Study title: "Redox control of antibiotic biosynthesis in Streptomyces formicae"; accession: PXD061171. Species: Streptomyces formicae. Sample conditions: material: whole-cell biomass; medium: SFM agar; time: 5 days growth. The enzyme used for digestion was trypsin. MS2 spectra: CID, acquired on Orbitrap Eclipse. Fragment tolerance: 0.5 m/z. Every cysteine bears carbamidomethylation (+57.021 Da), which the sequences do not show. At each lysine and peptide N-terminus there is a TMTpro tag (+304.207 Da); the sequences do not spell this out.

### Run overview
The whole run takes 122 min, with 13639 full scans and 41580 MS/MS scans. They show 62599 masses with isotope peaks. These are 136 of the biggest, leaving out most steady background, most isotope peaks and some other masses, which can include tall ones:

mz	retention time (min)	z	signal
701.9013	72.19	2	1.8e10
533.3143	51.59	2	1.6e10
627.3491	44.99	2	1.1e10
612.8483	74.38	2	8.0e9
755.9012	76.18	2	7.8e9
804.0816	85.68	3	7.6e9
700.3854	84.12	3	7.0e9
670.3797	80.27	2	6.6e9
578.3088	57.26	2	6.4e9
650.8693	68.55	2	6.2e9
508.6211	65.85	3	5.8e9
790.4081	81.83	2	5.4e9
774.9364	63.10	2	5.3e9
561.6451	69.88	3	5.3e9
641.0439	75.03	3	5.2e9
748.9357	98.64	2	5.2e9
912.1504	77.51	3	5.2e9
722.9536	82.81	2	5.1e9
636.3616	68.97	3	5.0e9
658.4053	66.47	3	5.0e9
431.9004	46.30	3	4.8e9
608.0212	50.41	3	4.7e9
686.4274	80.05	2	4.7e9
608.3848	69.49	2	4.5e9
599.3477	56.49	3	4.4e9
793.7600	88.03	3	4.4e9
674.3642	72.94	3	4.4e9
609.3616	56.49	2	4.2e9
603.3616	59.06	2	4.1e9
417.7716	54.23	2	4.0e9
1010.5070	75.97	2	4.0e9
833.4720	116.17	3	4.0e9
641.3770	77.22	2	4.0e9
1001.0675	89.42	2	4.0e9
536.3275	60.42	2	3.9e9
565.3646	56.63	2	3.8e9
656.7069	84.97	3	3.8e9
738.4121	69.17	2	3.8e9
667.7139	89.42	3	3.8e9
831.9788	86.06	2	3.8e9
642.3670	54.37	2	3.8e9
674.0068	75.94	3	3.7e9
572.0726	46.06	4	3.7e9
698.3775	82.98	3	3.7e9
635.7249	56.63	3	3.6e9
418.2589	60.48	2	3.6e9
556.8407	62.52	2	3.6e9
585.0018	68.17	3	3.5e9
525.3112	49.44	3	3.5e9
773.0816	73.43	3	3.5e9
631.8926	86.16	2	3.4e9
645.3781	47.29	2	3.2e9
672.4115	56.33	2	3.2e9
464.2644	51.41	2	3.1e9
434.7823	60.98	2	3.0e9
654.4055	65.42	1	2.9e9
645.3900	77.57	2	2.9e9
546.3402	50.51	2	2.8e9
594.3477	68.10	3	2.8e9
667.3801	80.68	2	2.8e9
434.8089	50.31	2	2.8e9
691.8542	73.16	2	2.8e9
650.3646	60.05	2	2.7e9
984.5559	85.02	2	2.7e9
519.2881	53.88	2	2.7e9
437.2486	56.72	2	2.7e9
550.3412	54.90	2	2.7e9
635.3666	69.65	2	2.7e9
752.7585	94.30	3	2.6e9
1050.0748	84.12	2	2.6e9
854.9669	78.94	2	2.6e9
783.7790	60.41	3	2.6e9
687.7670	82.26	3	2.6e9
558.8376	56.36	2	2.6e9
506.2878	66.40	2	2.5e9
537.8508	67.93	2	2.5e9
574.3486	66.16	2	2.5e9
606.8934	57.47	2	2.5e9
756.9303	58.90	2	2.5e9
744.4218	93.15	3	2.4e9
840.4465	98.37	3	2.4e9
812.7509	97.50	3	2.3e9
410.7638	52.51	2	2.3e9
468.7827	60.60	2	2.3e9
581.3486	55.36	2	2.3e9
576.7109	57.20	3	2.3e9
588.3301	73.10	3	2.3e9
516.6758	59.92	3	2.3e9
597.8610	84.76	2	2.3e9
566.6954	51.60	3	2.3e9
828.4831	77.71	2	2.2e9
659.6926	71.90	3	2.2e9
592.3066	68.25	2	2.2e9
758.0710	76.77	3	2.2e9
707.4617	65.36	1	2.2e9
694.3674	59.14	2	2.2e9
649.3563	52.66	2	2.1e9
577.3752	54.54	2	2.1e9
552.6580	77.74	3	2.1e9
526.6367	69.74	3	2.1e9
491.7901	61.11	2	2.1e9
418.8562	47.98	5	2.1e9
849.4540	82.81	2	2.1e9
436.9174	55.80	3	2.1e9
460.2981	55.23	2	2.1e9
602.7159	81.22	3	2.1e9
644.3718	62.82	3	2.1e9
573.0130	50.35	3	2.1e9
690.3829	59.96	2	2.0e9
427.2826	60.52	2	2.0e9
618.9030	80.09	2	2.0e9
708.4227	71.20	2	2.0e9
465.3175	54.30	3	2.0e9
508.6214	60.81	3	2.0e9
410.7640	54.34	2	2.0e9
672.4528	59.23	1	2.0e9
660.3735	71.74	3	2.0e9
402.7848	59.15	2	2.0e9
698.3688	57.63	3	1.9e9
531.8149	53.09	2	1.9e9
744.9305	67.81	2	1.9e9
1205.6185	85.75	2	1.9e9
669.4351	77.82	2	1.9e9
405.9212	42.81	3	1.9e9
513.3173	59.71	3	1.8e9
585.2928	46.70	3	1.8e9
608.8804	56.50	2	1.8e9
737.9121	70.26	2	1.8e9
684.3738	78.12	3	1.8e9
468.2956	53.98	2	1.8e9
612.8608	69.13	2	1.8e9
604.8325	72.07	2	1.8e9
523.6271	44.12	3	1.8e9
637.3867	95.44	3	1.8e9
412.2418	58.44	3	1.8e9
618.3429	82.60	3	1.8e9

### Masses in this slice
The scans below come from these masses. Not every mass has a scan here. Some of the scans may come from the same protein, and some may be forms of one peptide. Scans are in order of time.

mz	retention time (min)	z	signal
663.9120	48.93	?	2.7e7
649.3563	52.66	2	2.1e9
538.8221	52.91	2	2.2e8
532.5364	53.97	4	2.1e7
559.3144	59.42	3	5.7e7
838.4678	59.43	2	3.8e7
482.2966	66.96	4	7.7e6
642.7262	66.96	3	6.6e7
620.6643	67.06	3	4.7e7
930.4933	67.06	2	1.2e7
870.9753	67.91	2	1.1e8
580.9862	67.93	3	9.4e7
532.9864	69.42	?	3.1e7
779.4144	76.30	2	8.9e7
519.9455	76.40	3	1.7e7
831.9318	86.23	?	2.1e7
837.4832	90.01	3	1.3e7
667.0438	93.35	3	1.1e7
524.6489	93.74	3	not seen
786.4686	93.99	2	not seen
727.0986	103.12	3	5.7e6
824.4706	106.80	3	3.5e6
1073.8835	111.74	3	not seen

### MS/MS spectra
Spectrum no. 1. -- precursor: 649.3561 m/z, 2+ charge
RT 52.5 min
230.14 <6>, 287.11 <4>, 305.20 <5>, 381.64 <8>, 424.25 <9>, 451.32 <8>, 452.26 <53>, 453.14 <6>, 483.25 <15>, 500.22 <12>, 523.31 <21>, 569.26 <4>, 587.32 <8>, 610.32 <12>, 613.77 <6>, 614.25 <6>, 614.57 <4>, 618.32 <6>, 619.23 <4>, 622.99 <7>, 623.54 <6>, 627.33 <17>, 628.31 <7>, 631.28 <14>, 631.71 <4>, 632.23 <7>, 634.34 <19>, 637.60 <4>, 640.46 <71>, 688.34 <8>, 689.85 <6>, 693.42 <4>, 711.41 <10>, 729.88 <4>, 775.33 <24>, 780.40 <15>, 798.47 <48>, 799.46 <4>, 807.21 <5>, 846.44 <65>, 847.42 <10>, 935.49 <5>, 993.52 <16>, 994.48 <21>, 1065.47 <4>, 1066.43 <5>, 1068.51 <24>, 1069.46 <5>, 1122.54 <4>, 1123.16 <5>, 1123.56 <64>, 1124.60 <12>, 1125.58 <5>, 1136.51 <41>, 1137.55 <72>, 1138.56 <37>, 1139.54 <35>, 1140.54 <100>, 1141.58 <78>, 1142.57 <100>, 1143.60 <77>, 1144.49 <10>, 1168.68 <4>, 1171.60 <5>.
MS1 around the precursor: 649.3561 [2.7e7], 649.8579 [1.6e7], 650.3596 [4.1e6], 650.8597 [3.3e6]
Peak labels:
m/z 500.22: y(4)
m/z 587.32: y(5) +S
m/z 688.34: y(6) +T
m/z 775.33: y(7) +S
m/z 846.44: y(8) +A
m/z 452.26: b(1) +F
m/z 523.31: b(2) +A
m/z 610.32: b(3) +S
m/z 711.41: b(4) +T
m/z 798.47: b(5) +S
m/z 994.48: b(7) +PV
m/z 1123.56: b(8) +E
m/z 287.11: y(2)-17
m/z 483.25: y(4)-17
m/z 569.26: y(5)-18
m/z 693.42: b(4)-18
m/z 780.40: b(5)-18
m/z 424.25: a(1)
m/z 640.46: p-18^2
m/z 453.14: b(1)+i
m/z 799.46: b(5)+i
m/z 847.42: y(8)+i
m/z 1124.60: b(8)+i
Proposed sequence: FASTSPVER [confident]

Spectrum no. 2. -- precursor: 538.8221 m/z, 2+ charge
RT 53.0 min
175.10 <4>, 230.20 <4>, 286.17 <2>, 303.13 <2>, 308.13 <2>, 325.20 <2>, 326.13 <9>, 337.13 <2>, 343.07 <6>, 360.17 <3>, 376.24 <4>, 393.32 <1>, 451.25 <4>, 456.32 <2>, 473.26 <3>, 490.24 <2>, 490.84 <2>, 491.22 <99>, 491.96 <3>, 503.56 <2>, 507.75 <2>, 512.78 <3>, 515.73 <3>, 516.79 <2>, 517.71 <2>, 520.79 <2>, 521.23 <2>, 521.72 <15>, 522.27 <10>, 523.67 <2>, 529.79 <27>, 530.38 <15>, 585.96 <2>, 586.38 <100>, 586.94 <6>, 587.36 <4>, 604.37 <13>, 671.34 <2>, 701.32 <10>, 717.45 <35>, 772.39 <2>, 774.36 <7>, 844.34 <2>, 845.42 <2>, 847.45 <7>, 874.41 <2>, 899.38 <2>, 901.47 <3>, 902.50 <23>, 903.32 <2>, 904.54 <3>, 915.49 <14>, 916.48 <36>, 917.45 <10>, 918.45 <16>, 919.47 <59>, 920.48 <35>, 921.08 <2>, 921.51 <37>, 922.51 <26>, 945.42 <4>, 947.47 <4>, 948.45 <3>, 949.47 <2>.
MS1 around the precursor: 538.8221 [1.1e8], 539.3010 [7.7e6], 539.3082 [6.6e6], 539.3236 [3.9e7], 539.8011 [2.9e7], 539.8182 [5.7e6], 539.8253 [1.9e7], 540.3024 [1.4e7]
Peak labels:
m/z 175.10: y(1) +R
m/z 303.13: y(2) +Q
m/z 360.17: y(3) +G
m/z 586.38: y(5) +LI
m/z 701.32: y(6) +D
m/z 376.24: b(1) +A
m/z 491.22: b(2) +D
m/z 604.37: b(3) +L
m/z 717.45: b(4) +I
m/z 774.36: b(5) +G
m/z 902.50: b(6) +Q
m/z 343.07: y(3)-17
m/z 529.79: p-18^2
m/z 903.32: b(6)+i
Proposed sequence: ADLIGQR [confident]

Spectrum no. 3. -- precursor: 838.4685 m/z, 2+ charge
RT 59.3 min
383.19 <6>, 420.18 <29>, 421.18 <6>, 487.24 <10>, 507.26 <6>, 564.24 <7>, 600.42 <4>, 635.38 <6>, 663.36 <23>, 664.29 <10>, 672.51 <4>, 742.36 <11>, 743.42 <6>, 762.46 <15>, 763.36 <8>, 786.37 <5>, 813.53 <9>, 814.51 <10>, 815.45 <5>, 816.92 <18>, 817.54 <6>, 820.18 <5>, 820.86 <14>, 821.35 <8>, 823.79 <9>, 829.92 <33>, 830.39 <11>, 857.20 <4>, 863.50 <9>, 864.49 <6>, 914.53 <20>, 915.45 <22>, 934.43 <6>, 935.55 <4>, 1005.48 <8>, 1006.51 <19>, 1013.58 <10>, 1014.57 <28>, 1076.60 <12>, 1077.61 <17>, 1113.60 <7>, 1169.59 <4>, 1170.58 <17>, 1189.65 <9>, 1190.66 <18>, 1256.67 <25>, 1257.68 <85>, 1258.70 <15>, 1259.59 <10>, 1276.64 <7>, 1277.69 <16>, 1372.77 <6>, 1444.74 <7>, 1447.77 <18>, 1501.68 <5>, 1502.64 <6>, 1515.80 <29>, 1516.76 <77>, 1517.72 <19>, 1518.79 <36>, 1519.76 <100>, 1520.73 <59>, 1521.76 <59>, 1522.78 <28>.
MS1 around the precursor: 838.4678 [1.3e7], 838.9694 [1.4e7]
Peak labels:
m/z 487.24: y(4)
m/z 600.42: y(5) +L
m/z 742.36: y(7) +AA
m/z 813.53: y(8) +A
m/z 914.53: y(9) +T
m/z 1013.58: y(10) +V
m/z 1169.59: y(12) +GV
m/z 1256.67: y(13) +S
m/z 420.18: b(1) +D
m/z 507.26: b(2) +S
m/z 564.24: b(3) +G
m/z 663.36: b(4) +V
m/z 762.46: b(5) +V
m/z 863.50: b(6) +T
m/z 934.43: b(7) +A
m/z 1005.48: b(8) +A
m/z 1076.60: b(9) +A
m/z 1189.65: b(10) +L
m/z 1276.64: b(11) +S
m/z 1501.68: b(13) +PQ
m/z 383.19: y(3)-17
m/z 635.38: a(4)
m/z 829.92: p-18^2
m/z 421.18: b(1)+i
m/z 664.29: b(4)+i
m/z 743.42: y(7)+i
m/z 763.36: b(5)+i
Proposed sequence: DSGVVTAAALSPQR [confident]

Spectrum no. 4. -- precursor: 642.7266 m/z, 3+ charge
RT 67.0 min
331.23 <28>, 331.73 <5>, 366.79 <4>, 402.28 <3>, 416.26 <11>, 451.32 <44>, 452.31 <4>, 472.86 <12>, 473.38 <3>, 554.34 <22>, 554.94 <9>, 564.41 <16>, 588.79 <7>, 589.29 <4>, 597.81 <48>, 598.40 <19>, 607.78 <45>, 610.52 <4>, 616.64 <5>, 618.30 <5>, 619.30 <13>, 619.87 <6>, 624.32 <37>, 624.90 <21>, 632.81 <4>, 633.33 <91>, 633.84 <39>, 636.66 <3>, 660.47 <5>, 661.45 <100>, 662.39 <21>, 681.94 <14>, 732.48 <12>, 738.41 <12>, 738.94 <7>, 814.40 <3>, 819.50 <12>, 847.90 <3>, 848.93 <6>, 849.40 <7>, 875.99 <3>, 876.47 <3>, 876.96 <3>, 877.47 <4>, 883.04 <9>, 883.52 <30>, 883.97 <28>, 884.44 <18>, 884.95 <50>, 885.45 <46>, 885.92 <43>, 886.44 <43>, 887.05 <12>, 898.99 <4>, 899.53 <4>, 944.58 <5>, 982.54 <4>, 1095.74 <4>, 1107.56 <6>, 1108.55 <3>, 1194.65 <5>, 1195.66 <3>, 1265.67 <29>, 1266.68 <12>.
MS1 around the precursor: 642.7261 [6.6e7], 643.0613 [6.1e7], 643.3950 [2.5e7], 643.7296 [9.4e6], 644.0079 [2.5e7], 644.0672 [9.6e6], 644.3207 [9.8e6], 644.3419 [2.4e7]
Peak labels:
m/z 451.32: y(1) +K
m/z 564.41: y(2) +I
m/z 661.45: y(3) +P
m/z 331.23: y(3)^2
m/z 732.48: y(4) +A
m/z 366.79: y(4)^2
m/z 819.50: y(5) +S
m/z 982.54: y(6) +Y
m/z 1095.74: y(7) +I
m/z 416.26: b(4)^2
m/z 944.58: b(5) +I
m/z 472.86: b(5)^2
m/z 1107.56: b(6) +Y
m/z 554.34: b(6)^2
m/z 1194.65: b(7) +S
m/z 597.81: b(7)^2
m/z 1265.67: b(8) +A
m/z 633.33: b(8)^2
m/z 681.94: b(9)^2 +P
m/z 738.41: b(10)^2 +I
m/z 814.40: b(4)-17
m/z 624.32: b(8)-18^2
m/z 452.31: y(1)+i
m/z 662.39: y(3)+i
m/z 1108.55: b(6)+i
m/z 1195.66: b(7)+i
m/z 1266.68: b(8)+i
Proposed sequence: RLQEIYSAPIK [confident]

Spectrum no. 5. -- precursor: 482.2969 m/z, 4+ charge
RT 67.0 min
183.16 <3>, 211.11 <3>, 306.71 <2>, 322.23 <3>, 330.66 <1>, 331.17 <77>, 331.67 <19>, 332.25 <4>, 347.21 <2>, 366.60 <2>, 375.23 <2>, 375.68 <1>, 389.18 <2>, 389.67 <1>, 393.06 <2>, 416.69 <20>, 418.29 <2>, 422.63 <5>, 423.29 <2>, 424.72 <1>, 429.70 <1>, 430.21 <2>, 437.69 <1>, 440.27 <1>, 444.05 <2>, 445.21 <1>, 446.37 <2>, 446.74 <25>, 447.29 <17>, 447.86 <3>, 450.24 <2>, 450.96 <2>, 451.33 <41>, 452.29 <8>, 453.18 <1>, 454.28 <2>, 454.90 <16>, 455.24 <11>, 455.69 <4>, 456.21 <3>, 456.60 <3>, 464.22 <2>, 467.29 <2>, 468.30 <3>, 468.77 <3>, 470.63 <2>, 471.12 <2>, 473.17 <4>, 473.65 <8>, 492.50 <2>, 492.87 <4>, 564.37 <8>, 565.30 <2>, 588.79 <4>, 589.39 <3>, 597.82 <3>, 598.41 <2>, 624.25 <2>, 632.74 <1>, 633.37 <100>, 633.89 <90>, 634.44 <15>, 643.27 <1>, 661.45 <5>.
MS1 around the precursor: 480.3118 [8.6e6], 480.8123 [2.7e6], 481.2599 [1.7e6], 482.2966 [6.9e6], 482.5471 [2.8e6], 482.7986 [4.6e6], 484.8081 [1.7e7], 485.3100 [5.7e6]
The same neutral mass as scan 4, in a different charge state and at about the same time. Recurring here: scan 4's b(4)^2, b(7)^2, b(8)^2, y(1), y(2), y(3) and y(3)^2.
Peak labels:
m/z 451.33: y(1) +K
m/z 564.37: y(2) +I
m/z 661.45: y(3) +P
m/z 331.17: y(3)^2
m/z 416.69: b(4)^2
m/z 597.82: b(7)^2 +IYS
m/z 633.37: b(8)^2 +A
m/z 452.29: y(1)+i
m/z 565.30: y(2)+i
Proposed sequence: RLQEIYSAPIK [fairly confident]

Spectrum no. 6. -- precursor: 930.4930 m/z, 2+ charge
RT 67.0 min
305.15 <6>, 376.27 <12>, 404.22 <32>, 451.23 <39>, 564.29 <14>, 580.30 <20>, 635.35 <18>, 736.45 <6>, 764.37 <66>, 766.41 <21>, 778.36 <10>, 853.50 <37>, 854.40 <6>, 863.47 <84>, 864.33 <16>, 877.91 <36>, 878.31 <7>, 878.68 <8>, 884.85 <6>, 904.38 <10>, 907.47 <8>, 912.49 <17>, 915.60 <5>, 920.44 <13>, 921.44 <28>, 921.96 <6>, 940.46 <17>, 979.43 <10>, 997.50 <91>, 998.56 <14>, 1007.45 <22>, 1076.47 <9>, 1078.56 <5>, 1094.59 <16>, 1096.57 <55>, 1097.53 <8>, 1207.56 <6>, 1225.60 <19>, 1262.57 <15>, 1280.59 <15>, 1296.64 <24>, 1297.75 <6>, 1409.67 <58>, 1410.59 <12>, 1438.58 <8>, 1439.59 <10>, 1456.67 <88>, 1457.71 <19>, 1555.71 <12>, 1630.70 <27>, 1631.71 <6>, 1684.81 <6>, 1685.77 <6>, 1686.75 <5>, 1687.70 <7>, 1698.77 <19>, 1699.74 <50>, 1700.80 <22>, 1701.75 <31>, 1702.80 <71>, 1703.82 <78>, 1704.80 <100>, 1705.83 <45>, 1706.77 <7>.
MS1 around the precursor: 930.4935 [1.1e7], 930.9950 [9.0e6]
Peak labels:
m/z 451.23: y(1) +K
m/z 580.30: y(2) +E
m/z 766.41: y(3) +W
m/z 853.50: y(4) +S
m/z 940.46: y(5) +S
m/z 997.50: y(6) +G
m/z 1096.57: y(7) +V
m/z 1225.60: y(8) +E
m/z 1296.64: y(9) +A
m/z 1456.67: y(10) +C
m/z 404.22: b(1) +V
m/z 564.29: b(2) +C
m/z 635.35: b(3) +A
m/z 764.37: b(4) +E
m/z 863.47: b(5) +V
m/z 920.44: b(6) +G
m/z 1007.45: b(7) +S
m/z 1094.59: b(8) +S
m/z 1280.59: b(9) +W
m/z 1409.67: b(10) +E
m/z 1078.56: y(7)-18
m/z 1207.56: y(8)-18
m/z 1438.58: y(10)-18
m/z 1439.59: y(10)-17
m/z 1076.47: b(8)-18
m/z 1262.57: b(9)-18
m/z 376.27: a(1)
m/z 736.45: a(4)
m/z 979.43: y(6)-18 or a(7)
m/z 921.44: p-18^2
m/z 854.40: y(4)+i
m/z 864.33: b(5)+i
m/z 998.56: y(6)+i
m/z 1097.53: y(7)+i
m/z 1297.75: y(9)+i
m/z 1410.59: b(10)+i
m/z 1457.71: y(10)+i
Proposed sequence: VCAEVGSSWEK [confident]

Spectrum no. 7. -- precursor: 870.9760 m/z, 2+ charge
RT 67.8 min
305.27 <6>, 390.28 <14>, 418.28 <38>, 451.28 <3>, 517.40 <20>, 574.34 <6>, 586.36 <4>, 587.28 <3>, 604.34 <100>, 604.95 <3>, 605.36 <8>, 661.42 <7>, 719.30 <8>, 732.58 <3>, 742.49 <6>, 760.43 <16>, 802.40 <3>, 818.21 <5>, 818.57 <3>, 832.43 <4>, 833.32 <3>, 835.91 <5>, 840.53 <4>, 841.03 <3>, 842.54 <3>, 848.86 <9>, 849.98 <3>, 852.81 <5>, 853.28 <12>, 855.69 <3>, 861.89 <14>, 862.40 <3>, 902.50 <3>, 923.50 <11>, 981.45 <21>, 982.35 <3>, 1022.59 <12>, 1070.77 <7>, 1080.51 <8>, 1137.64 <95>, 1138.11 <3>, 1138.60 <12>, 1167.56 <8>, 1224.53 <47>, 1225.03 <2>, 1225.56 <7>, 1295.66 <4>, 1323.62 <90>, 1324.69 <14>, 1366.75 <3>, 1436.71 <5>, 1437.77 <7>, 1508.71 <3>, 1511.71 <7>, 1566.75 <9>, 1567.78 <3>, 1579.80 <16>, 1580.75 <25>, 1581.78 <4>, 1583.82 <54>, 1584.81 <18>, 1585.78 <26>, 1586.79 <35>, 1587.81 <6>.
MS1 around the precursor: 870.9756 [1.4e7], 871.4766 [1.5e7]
Peak labels:
m/z 604.34: y(6)
m/z 719.30: y(7) +D
m/z 981.45: y(9) +YV
m/z 1080.51: y(10) +V
m/z 1167.56: y(11) +S
m/z 1224.53: y(12) +G
m/z 1323.62: y(13) +V
m/z 418.28: b(1) +I
m/z 517.40: b(2) +V
m/z 574.34: b(3) +G
m/z 661.42: b(4) +S
m/z 760.43: b(5) +V
m/z 923.50: b(6) +Y
m/z 1022.59: b(7) +V
m/z 1137.64: b(8) +D
m/z 1295.66: b(10) +GT
m/z 1366.75: b(11) +A
m/z 1437.77: b(12) +A
m/z 1566.75: b(13) +E
m/z 586.36: y(6)-18
m/z 742.49: b(5)-18
m/z 390.28: a(1)
m/z 732.58: a(5)
m/z 861.89: p-18^2
m/z 982.35: y(9)+i
m/z 1324.69: y(13)+i
m/z 1567.78: b(13)+i
Proposed sequence: IVGSVYVDGTAAER [confident]

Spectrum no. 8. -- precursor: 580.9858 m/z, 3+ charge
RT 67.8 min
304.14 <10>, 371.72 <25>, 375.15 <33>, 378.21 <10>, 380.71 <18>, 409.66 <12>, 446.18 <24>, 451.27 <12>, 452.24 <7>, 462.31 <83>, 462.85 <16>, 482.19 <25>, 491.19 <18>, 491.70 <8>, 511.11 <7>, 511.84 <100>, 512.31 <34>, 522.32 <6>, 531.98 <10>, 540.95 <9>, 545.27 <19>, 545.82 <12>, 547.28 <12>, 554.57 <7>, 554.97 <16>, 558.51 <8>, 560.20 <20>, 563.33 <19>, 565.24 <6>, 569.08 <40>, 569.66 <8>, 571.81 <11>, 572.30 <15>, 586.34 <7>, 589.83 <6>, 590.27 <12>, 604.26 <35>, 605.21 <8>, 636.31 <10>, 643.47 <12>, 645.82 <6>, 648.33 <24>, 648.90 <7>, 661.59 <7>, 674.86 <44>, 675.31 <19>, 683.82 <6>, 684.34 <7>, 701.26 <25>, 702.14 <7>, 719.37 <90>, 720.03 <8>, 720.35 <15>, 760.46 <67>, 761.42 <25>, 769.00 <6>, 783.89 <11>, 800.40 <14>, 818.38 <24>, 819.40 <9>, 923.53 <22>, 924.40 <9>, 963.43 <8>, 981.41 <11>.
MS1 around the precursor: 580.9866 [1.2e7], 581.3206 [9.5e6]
The same neutral mass as scan 7, at another charge and at about the same time. Recurring here: scan 7's b(5), b(6), y(6) and y(9).
Peak labels:
m/z 304.14: y(2) +ER
m/z 375.15: y(3) +A
m/z 446.18: y(4) +A
m/z 547.28: y(5) +T
m/z 604.26: y(6) +G
m/z 818.38: y(8) +VD
m/z 409.66: y(8)^2
m/z 981.41: y(9) +Y
m/z 491.19: y(9)^2
m/z 540.95: y(10)^2 +V
m/z 760.46: b(5)
m/z 923.53: b(6) +Y
m/z 462.31: b(6)^2
m/z 511.84: b(7)^2 +V
m/z 569.08: b(8)^2 +D
m/z 648.33: b(10)^2 +GT
m/z 683.82: b(11)^2 +A
m/z 783.89: b(13)^2 +AE
m/z 586.34: y(6)-18
m/z 800.40: y(8)-18
m/z 963.43: y(9)-18
m/z 674.86: b(11)-18^2
m/z 719.37: y(7) or b(12)^2
m/z 605.21: y(6)+i
m/z 761.42: b(5)+i
m/z 819.40: y(8)+i
m/z 924.40: b(6)+i
Proposed sequence: IVGSVYVDGTAAER [confident]

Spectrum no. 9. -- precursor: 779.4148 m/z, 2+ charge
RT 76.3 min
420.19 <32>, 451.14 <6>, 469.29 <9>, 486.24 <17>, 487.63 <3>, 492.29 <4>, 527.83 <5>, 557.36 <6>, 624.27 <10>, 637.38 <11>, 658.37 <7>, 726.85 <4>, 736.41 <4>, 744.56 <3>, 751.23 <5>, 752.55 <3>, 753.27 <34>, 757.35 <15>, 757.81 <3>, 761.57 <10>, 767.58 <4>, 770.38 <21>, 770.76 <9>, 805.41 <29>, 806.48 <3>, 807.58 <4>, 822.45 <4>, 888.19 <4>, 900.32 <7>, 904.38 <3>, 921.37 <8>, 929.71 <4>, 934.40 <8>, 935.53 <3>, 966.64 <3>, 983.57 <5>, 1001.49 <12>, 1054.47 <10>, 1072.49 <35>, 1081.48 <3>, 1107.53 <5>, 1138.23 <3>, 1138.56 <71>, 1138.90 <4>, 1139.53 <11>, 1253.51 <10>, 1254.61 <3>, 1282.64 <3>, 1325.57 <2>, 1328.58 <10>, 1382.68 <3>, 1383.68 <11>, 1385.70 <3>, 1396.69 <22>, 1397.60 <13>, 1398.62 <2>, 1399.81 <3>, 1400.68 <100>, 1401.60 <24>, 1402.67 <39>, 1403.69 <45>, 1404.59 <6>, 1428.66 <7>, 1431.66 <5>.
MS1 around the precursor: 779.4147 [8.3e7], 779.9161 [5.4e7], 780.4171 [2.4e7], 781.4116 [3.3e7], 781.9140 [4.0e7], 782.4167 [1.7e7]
Peak labels:
m/z 486.24: y(4)
m/z 557.36: y(5) +A
m/z 658.37: y(6) +T
m/z 805.41: y(7) +F
m/z 934.40: y(8) +E
m/z 1081.48: y(9) +F
m/z 1138.56: y(10) +G
m/z 420.19: b(1) +D
m/z 624.27: b(3) +GF
m/z 753.27: b(4) +E
m/z 900.32: b(5) +F
m/z 1001.49: b(6) +T
m/z 1072.49: b(7) +A
m/z 1282.64: b(9) +PI
m/z 1383.68: b(10) +T
m/z 469.29: y(4)-17
m/z 983.57: b(6)-18
m/z 1054.47: b(7)-18
m/z 770.38: p-18^2
m/z 806.48: y(7)+i
m/z 935.53: y(8)+i
Proposed sequence: DGFEFTAPITR [confident]

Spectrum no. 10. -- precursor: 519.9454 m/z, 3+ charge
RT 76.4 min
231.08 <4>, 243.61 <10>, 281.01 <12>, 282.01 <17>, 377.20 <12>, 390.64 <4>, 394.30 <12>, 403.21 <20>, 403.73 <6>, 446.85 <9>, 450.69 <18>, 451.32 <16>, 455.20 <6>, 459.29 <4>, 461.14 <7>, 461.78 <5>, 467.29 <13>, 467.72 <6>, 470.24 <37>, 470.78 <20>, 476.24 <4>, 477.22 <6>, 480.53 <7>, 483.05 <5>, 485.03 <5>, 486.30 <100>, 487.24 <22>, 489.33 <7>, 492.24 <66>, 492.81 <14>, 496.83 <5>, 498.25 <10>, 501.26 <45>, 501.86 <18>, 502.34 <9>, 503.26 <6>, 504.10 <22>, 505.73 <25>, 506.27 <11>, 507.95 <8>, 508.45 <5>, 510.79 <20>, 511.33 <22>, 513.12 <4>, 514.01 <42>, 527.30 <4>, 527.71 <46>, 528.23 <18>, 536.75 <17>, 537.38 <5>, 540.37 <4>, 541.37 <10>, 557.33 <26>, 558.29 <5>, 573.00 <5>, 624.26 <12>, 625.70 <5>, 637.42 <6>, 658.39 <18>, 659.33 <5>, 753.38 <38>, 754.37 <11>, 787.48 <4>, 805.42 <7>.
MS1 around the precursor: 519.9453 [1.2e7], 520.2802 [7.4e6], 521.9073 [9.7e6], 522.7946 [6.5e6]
Same neutral mass as scan 9, in a different charge state and at about the same time. Recurring here: scan 9's b(3), b(4), y(4), y(5), y(6) and y(7).
Peak labels:
m/z 486.30: y(4)
m/z 243.61: y(4)^2
m/z 557.33: y(5) +A
m/z 658.39: y(6) +T
m/z 805.42: y(7) +F
m/z 403.21: y(7)^2
m/z 467.72: y(8)^2 +E
m/z 541.37: y(9)^2 +F
m/z 477.22: b(2) +DG
m/z 624.26: b(3) +F
m/z 753.38: b(4) +E
m/z 450.69: b(5)^2 +F
m/z 501.26: b(6)^2 +T
m/z 536.75: b(7)^2 +A
m/z 492.24: b(6)-18^2
m/z 527.71: b(7)-18^2
m/z 514.01: p-18^3
m/z 487.24: y(4)+i
m/z 558.29: y(5)+i
m/z 659.33: y(6)+i
m/z 754.37: b(4)+i
Proposed sequence: DGFEFTAPITR [confident]

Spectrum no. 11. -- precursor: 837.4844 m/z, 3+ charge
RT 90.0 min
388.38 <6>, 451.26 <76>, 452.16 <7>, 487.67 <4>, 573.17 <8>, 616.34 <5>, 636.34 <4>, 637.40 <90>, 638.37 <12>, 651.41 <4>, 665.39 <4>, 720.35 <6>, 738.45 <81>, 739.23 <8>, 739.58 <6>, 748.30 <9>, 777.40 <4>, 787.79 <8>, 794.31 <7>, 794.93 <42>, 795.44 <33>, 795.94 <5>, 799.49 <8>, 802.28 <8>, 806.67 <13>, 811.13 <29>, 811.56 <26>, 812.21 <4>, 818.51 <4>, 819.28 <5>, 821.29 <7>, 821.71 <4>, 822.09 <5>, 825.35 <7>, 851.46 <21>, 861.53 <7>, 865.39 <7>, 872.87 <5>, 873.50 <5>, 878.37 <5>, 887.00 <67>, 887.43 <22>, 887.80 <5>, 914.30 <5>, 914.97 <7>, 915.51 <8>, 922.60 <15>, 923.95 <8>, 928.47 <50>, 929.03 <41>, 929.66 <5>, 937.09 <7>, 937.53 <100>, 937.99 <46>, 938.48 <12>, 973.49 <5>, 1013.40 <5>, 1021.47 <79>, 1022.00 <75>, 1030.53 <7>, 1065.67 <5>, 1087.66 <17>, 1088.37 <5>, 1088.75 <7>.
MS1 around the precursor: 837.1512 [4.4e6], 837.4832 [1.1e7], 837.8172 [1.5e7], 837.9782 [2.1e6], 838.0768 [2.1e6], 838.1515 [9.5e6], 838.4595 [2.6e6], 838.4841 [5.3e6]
Peak labels: none
Proposed sequence: none found

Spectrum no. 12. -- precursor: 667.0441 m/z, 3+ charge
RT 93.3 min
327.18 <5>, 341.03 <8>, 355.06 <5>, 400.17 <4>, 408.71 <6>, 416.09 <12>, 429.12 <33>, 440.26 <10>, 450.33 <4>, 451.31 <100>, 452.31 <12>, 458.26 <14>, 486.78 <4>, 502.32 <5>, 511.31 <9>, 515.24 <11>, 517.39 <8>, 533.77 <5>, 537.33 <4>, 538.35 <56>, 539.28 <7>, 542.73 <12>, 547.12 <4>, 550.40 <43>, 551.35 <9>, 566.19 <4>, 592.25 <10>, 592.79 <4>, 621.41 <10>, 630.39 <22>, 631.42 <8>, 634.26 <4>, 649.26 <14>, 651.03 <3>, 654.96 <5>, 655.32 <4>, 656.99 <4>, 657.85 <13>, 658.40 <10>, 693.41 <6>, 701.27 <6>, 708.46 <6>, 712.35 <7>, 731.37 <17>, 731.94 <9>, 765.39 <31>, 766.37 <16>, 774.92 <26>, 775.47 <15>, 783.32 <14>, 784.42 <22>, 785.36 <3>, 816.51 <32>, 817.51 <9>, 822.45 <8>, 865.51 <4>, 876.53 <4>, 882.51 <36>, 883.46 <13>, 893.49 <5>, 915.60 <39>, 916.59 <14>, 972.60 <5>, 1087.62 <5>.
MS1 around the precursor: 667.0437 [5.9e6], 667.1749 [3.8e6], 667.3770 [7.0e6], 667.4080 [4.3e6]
Peak labels:
m/z 451.31: y(1) +K
m/z 538.35: y(2) +S
m/z 784.42: y(4) +DM
m/z 542.73: y(7)^2 +GDQ
m/z 592.25: y(8)^2 +V
m/z 517.39: b(2) +LV
m/z 630.39: b(3) +L
m/z 816.51: b(4) +W
m/z 915.60: b(5) +V
m/z 458.26: b(5)^2
m/z 972.60: b(6) +G
m/z 486.78: b(6)^2
m/z 1087.62: b(7) +D
m/z 731.37: b(10)^2 +QDM
m/z 774.92: b(11)^2 +S
m/z 533.77: y(7)-18^2
m/z 656.99: b(9)-18^2
m/z 452.31: y(1)+i
m/z 539.28: y(2)+i
m/z 631.42: b(3)+i
m/z 785.36: y(4)+i
m/z 817.51: b(4)+i
m/z 916.59: b(5)+i
Proposed sequence: LVLWVGDQDMSK [confident]

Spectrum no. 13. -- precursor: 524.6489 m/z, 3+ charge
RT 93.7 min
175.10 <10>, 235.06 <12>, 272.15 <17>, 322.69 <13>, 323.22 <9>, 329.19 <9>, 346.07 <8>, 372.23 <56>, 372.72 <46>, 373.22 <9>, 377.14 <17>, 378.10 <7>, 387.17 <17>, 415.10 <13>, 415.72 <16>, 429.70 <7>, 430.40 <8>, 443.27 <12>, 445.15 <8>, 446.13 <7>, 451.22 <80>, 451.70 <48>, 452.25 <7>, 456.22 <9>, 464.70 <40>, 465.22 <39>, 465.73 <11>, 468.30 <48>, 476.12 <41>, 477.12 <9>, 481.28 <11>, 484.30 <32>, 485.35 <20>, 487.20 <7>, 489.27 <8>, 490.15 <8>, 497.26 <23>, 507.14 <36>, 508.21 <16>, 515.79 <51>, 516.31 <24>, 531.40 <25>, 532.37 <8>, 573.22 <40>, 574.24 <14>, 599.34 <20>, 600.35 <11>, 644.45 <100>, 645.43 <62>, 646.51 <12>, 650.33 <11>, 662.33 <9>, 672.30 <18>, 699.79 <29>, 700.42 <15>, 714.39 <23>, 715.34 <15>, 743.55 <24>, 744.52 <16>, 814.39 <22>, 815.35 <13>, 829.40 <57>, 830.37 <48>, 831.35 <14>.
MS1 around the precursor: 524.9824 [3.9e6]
Peak labels:
m/z 175.10: y(1) +R
m/z 387.17: y(3) +LV
m/z 484.30: y(4) +P
m/z 599.34: y(5) +D
m/z 714.39: y(6) +D
m/z 829.40: y(7) +D
m/z 464.70: y(8)^2 +V
m/z 531.40: b(2) +LL
m/z 644.45: b(3) +I
m/z 743.55: b(4) +V
m/z 429.70: b(5)^2 +D
m/z 487.20: b(6)^2 +D
m/z 650.33: b(9)^2 +DPL
m/z 532.37: b(2)+i
Proposed sequence: LLIVDDDPLVR [tentative] / LLLVDDDPLVR [tentative]
The sequence fits with Ile and with Leu.

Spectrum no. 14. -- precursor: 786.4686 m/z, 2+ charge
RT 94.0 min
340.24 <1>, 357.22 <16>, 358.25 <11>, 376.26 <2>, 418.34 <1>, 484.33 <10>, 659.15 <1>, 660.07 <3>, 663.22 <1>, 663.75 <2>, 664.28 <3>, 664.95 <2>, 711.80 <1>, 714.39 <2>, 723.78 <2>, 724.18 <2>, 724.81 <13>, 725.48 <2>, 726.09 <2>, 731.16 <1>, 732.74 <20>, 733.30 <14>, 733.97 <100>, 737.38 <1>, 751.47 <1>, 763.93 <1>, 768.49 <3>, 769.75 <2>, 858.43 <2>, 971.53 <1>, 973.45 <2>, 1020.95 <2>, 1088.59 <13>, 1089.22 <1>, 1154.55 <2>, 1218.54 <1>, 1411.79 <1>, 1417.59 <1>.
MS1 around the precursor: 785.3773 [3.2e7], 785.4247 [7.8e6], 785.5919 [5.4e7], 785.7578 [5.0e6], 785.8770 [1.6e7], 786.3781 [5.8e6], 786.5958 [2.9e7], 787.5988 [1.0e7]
Peak labels:
m/z 484.33: y(4)
m/z 1088.59: b(7)
m/z 725.48: b(4)-18
Proposed sequence: LLLVDDDPLVR [leaning] / LLIVDDDPLVR [doubtful]
The sequence fits with Ile and with Leu.

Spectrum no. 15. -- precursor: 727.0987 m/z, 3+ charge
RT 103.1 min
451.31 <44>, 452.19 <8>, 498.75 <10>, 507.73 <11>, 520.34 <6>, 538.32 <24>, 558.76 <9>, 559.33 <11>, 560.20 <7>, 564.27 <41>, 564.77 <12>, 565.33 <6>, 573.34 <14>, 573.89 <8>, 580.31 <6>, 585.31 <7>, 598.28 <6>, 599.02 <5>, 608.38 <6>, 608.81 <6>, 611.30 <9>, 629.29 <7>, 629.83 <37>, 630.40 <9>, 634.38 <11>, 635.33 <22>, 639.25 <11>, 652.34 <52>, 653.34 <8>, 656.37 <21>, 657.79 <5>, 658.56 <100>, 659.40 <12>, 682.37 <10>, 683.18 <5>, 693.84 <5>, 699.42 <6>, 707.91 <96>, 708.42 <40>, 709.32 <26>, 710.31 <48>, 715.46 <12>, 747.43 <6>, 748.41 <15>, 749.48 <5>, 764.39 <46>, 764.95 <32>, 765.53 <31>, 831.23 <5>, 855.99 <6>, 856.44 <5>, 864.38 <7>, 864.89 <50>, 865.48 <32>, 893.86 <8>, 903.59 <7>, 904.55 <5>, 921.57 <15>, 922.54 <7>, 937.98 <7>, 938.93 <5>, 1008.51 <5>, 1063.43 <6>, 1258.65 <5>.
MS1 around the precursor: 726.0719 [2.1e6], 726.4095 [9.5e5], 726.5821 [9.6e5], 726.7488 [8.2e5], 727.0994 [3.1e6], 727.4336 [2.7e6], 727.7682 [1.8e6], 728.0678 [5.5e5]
Peak labels:
m/z 451.31: y(1) +K
m/z 538.32: y(2) +S
m/z 652.34: y(3) +N
m/z 921.57: y(6) +GVL
m/z 573.34: b(8)^2
m/z 1258.65: b(9) +L
m/z 629.83: b(9)^2
m/z 658.56: b(10)^2 +G
m/z 707.91: b(11)^2 +V
m/z 764.39: b(12)^2 +L
m/z 864.89: b(14)^2 +NS
m/z 520.34: y(2)-18
m/z 634.38: y(3)-18
m/z 635.33: y(3)-17
m/z 747.43: y(4)-18
m/z 748.41: y(4)-17
m/z 507.73: b(7)-18^2
m/z 564.27: b(8)-18^2
m/z 855.99: b(14)-18^2
m/z 452.19: y(1)+i
m/z 653.34: y(3)+i
m/z 749.48: y(4)-17+i
m/z 922.54: y(6)+i
Proposed sequence: ADPELTTLLGVLNSK [confident]

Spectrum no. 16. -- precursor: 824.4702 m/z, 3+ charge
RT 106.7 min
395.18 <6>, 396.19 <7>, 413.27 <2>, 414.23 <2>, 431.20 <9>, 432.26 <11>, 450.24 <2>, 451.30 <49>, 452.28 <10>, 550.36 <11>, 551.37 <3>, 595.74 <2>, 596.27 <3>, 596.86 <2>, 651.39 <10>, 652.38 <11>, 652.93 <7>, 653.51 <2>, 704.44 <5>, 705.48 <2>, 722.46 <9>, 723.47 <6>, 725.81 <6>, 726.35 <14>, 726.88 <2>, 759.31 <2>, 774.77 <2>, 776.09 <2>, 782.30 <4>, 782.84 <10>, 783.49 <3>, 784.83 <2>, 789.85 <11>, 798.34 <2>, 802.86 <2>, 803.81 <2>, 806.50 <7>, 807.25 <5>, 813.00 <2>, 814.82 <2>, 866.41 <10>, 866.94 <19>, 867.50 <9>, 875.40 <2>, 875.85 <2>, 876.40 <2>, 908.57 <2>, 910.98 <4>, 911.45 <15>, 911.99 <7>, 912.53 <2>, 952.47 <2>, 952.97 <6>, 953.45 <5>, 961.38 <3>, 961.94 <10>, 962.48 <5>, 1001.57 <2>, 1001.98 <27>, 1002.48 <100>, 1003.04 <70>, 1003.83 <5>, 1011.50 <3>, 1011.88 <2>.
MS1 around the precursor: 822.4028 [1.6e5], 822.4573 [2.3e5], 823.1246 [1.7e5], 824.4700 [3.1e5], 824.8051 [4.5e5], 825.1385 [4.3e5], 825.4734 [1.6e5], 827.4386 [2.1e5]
Peak labels:
m/z 451.30: y(1) +K
m/z 550.36: y(2) +V
m/z 651.39: y(3) +T
m/z 722.46: y(4) +A
m/z 806.50: b(6)
m/z 652.38: b(11)^2
m/z 726.35: b(12)^2 +F
m/z 782.84: b(13)^2 +L
m/z 911.45: b(16)^2 +SVA
m/z 961.94: b(17)^2 +T
m/z 704.44: y(4)-18
m/z 866.41: b(15)-18^2
m/z 952.47: b(17)-18^2
m/z 1002.48: b(18)-18^2
m/z 962.48: a(8)
m/z 452.28: y(1)+i
m/z 551.37: y(2)+i
m/z 723.47: y(4)+i
Proposed sequence: GGSNADIAAELFLSVATVK [fairly confident]

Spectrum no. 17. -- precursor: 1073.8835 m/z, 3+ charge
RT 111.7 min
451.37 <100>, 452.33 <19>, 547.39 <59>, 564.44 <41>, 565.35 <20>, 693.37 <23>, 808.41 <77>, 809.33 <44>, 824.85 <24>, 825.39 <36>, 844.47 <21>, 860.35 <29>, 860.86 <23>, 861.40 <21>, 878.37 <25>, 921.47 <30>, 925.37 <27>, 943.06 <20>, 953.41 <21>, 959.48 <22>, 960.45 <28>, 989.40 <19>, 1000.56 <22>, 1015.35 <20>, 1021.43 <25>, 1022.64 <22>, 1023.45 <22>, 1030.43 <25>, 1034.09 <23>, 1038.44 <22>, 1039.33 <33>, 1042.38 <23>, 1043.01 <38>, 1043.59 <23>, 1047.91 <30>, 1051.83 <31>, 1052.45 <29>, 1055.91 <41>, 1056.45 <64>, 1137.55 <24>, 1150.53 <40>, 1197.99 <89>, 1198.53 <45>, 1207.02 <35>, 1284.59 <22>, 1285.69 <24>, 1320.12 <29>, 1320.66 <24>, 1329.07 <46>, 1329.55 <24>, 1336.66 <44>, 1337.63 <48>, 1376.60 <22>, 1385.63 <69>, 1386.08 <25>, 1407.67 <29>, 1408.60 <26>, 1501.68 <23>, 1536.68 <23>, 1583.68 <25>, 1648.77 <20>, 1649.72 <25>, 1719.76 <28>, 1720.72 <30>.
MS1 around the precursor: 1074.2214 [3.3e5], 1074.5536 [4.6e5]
Peak labels:
m/z 451.37: y(1) +K
m/z 564.44: y(2) +L
m/z 693.37: y(3) +E
m/z 808.41: y(4) +D
m/z 921.47: y(5) +L
m/z 1022.64: y(6) +T
m/z 1137.55: y(7) +D
m/z 1284.59: y(8) +F
m/z 1337.63: y(21)^2
m/z 547.39: b(2) +EL
m/z 844.47: b(5) +PSL
m/z 1336.66: b(9)
m/z 1407.67: b(10) +A
m/z 1648.77: b(12) +QL
m/z 825.39: b(12)^2
m/z 1719.76: b(13) +A
m/z 860.35: b(13)^2
m/z 1042.38: b(16)^2 +SEF
m/z 1150.53: b(18)^2 +DT
m/z 1207.02: b(19)^2 +L
m/z 1329.07: b(21)^2 +DE
m/z 1385.63: b(22)^2 +L
m/z 959.48: b(6) or b(15)-18^2
m/z 452.33: y(1)+i
m/z 565.35: y(2)+i
m/z 809.33: y(4)+i
m/z 1408.60: b(10)+i
m/z 1649.72: b(12)+i
m/z 1720.72: b(13)+i
Proposed sequence: ELPSLDDDFAQLASEFDTLDELK [confident]

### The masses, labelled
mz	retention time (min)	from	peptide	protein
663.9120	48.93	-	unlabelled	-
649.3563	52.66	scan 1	FASTSPVER	tig
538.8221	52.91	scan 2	ADLIGQR	Inosine-5'-monophosphate dehydrogenase (A0A291QED8)
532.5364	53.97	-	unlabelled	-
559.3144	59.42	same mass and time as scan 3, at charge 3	DSGVVTAAALSPQR	Inosine-5'-monophosphate dehydrogenase (A0A291QED8)
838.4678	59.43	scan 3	DSGVVTAAALSPQR	Inosine-5'-monophosphate dehydrogenase (A0A291QED8)
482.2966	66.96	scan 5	RLQEIYSAPIK	Inosine-5'-monophosphate dehydrogenase (A0A291QED8)
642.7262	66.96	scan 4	RLQEIYSAPIK	Inosine-5'-monophosphate dehydrogenase (A0A291QED8)
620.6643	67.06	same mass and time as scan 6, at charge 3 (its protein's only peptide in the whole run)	VCAEVGSSWEK	Putative redoxin (A0A291QDG7) (rests on one peptide)
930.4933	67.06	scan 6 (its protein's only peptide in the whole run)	VCAEVGSSWEK	Putative redoxin (A0A291QDG7) (rests on one peptide)
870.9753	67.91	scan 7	IVGSVYVDGTAAER	TraB protein (A0A291Q7A6)
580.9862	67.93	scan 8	IVGSVYVDGTAAER	TraB protein (A0A291Q7A6)
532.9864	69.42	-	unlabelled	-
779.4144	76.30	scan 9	DGFEFTAPITR	TraB protein (A0A291Q7A6)
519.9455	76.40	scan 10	DGFEFTAPITR	TraB protein (A0A291Q7A6)
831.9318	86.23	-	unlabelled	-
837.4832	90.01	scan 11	unlabelled	-
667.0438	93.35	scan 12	LVLWVGDQDMSK	TraB protein (A0A291Q7A6)
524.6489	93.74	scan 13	LLIVDDDPLVR (I or L uncertain)	Putative two-component system response regulator (A0A291QIU3)
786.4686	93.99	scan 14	LLLVDDDPLVR (I or L uncertain)	Putative two-component system response regulator (A0A291QIU3)
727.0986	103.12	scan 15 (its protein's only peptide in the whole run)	ADPELTTLLGVLNSK	DUF664 domain-containing protein (A0A291Q0Q8) (rests on one peptide)
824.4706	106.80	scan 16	GGSNADIAAELFLSVATVK	Putative two-component system response regulator (A0A291QIU3)
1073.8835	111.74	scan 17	ELPSLDDDFAQLASEFDTLDELK	tig

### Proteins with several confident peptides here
- Scans 1 and 17: 2 peptides of Trigger factor (tig, A0A291Q7S0). These scans cover residues 149-157 and 241-263 of its 462 residues.
- Scans 2, 3, 4 and 5: 3 peptides of Inosine-5'-monophosphate dehydrogenase (KY5_4859, A0A291QED8). These scans cover residues 122-139 and 145-158 of its 390 residues.
- Scans 7, 8, 9, 10 and 12: 3 peptides of TraB protein (KY5_2571, A0A291Q7A6). These scans cover residues 288-298, 349-360 and 618-631 of its 752 residues.
- Scans 13, 14 and 16: 3 peptides of Putative two-component system response regulator (KY5_6621, A0A291QIU3). These scans cover residues 9-19 and 176-194 of its 226 residues.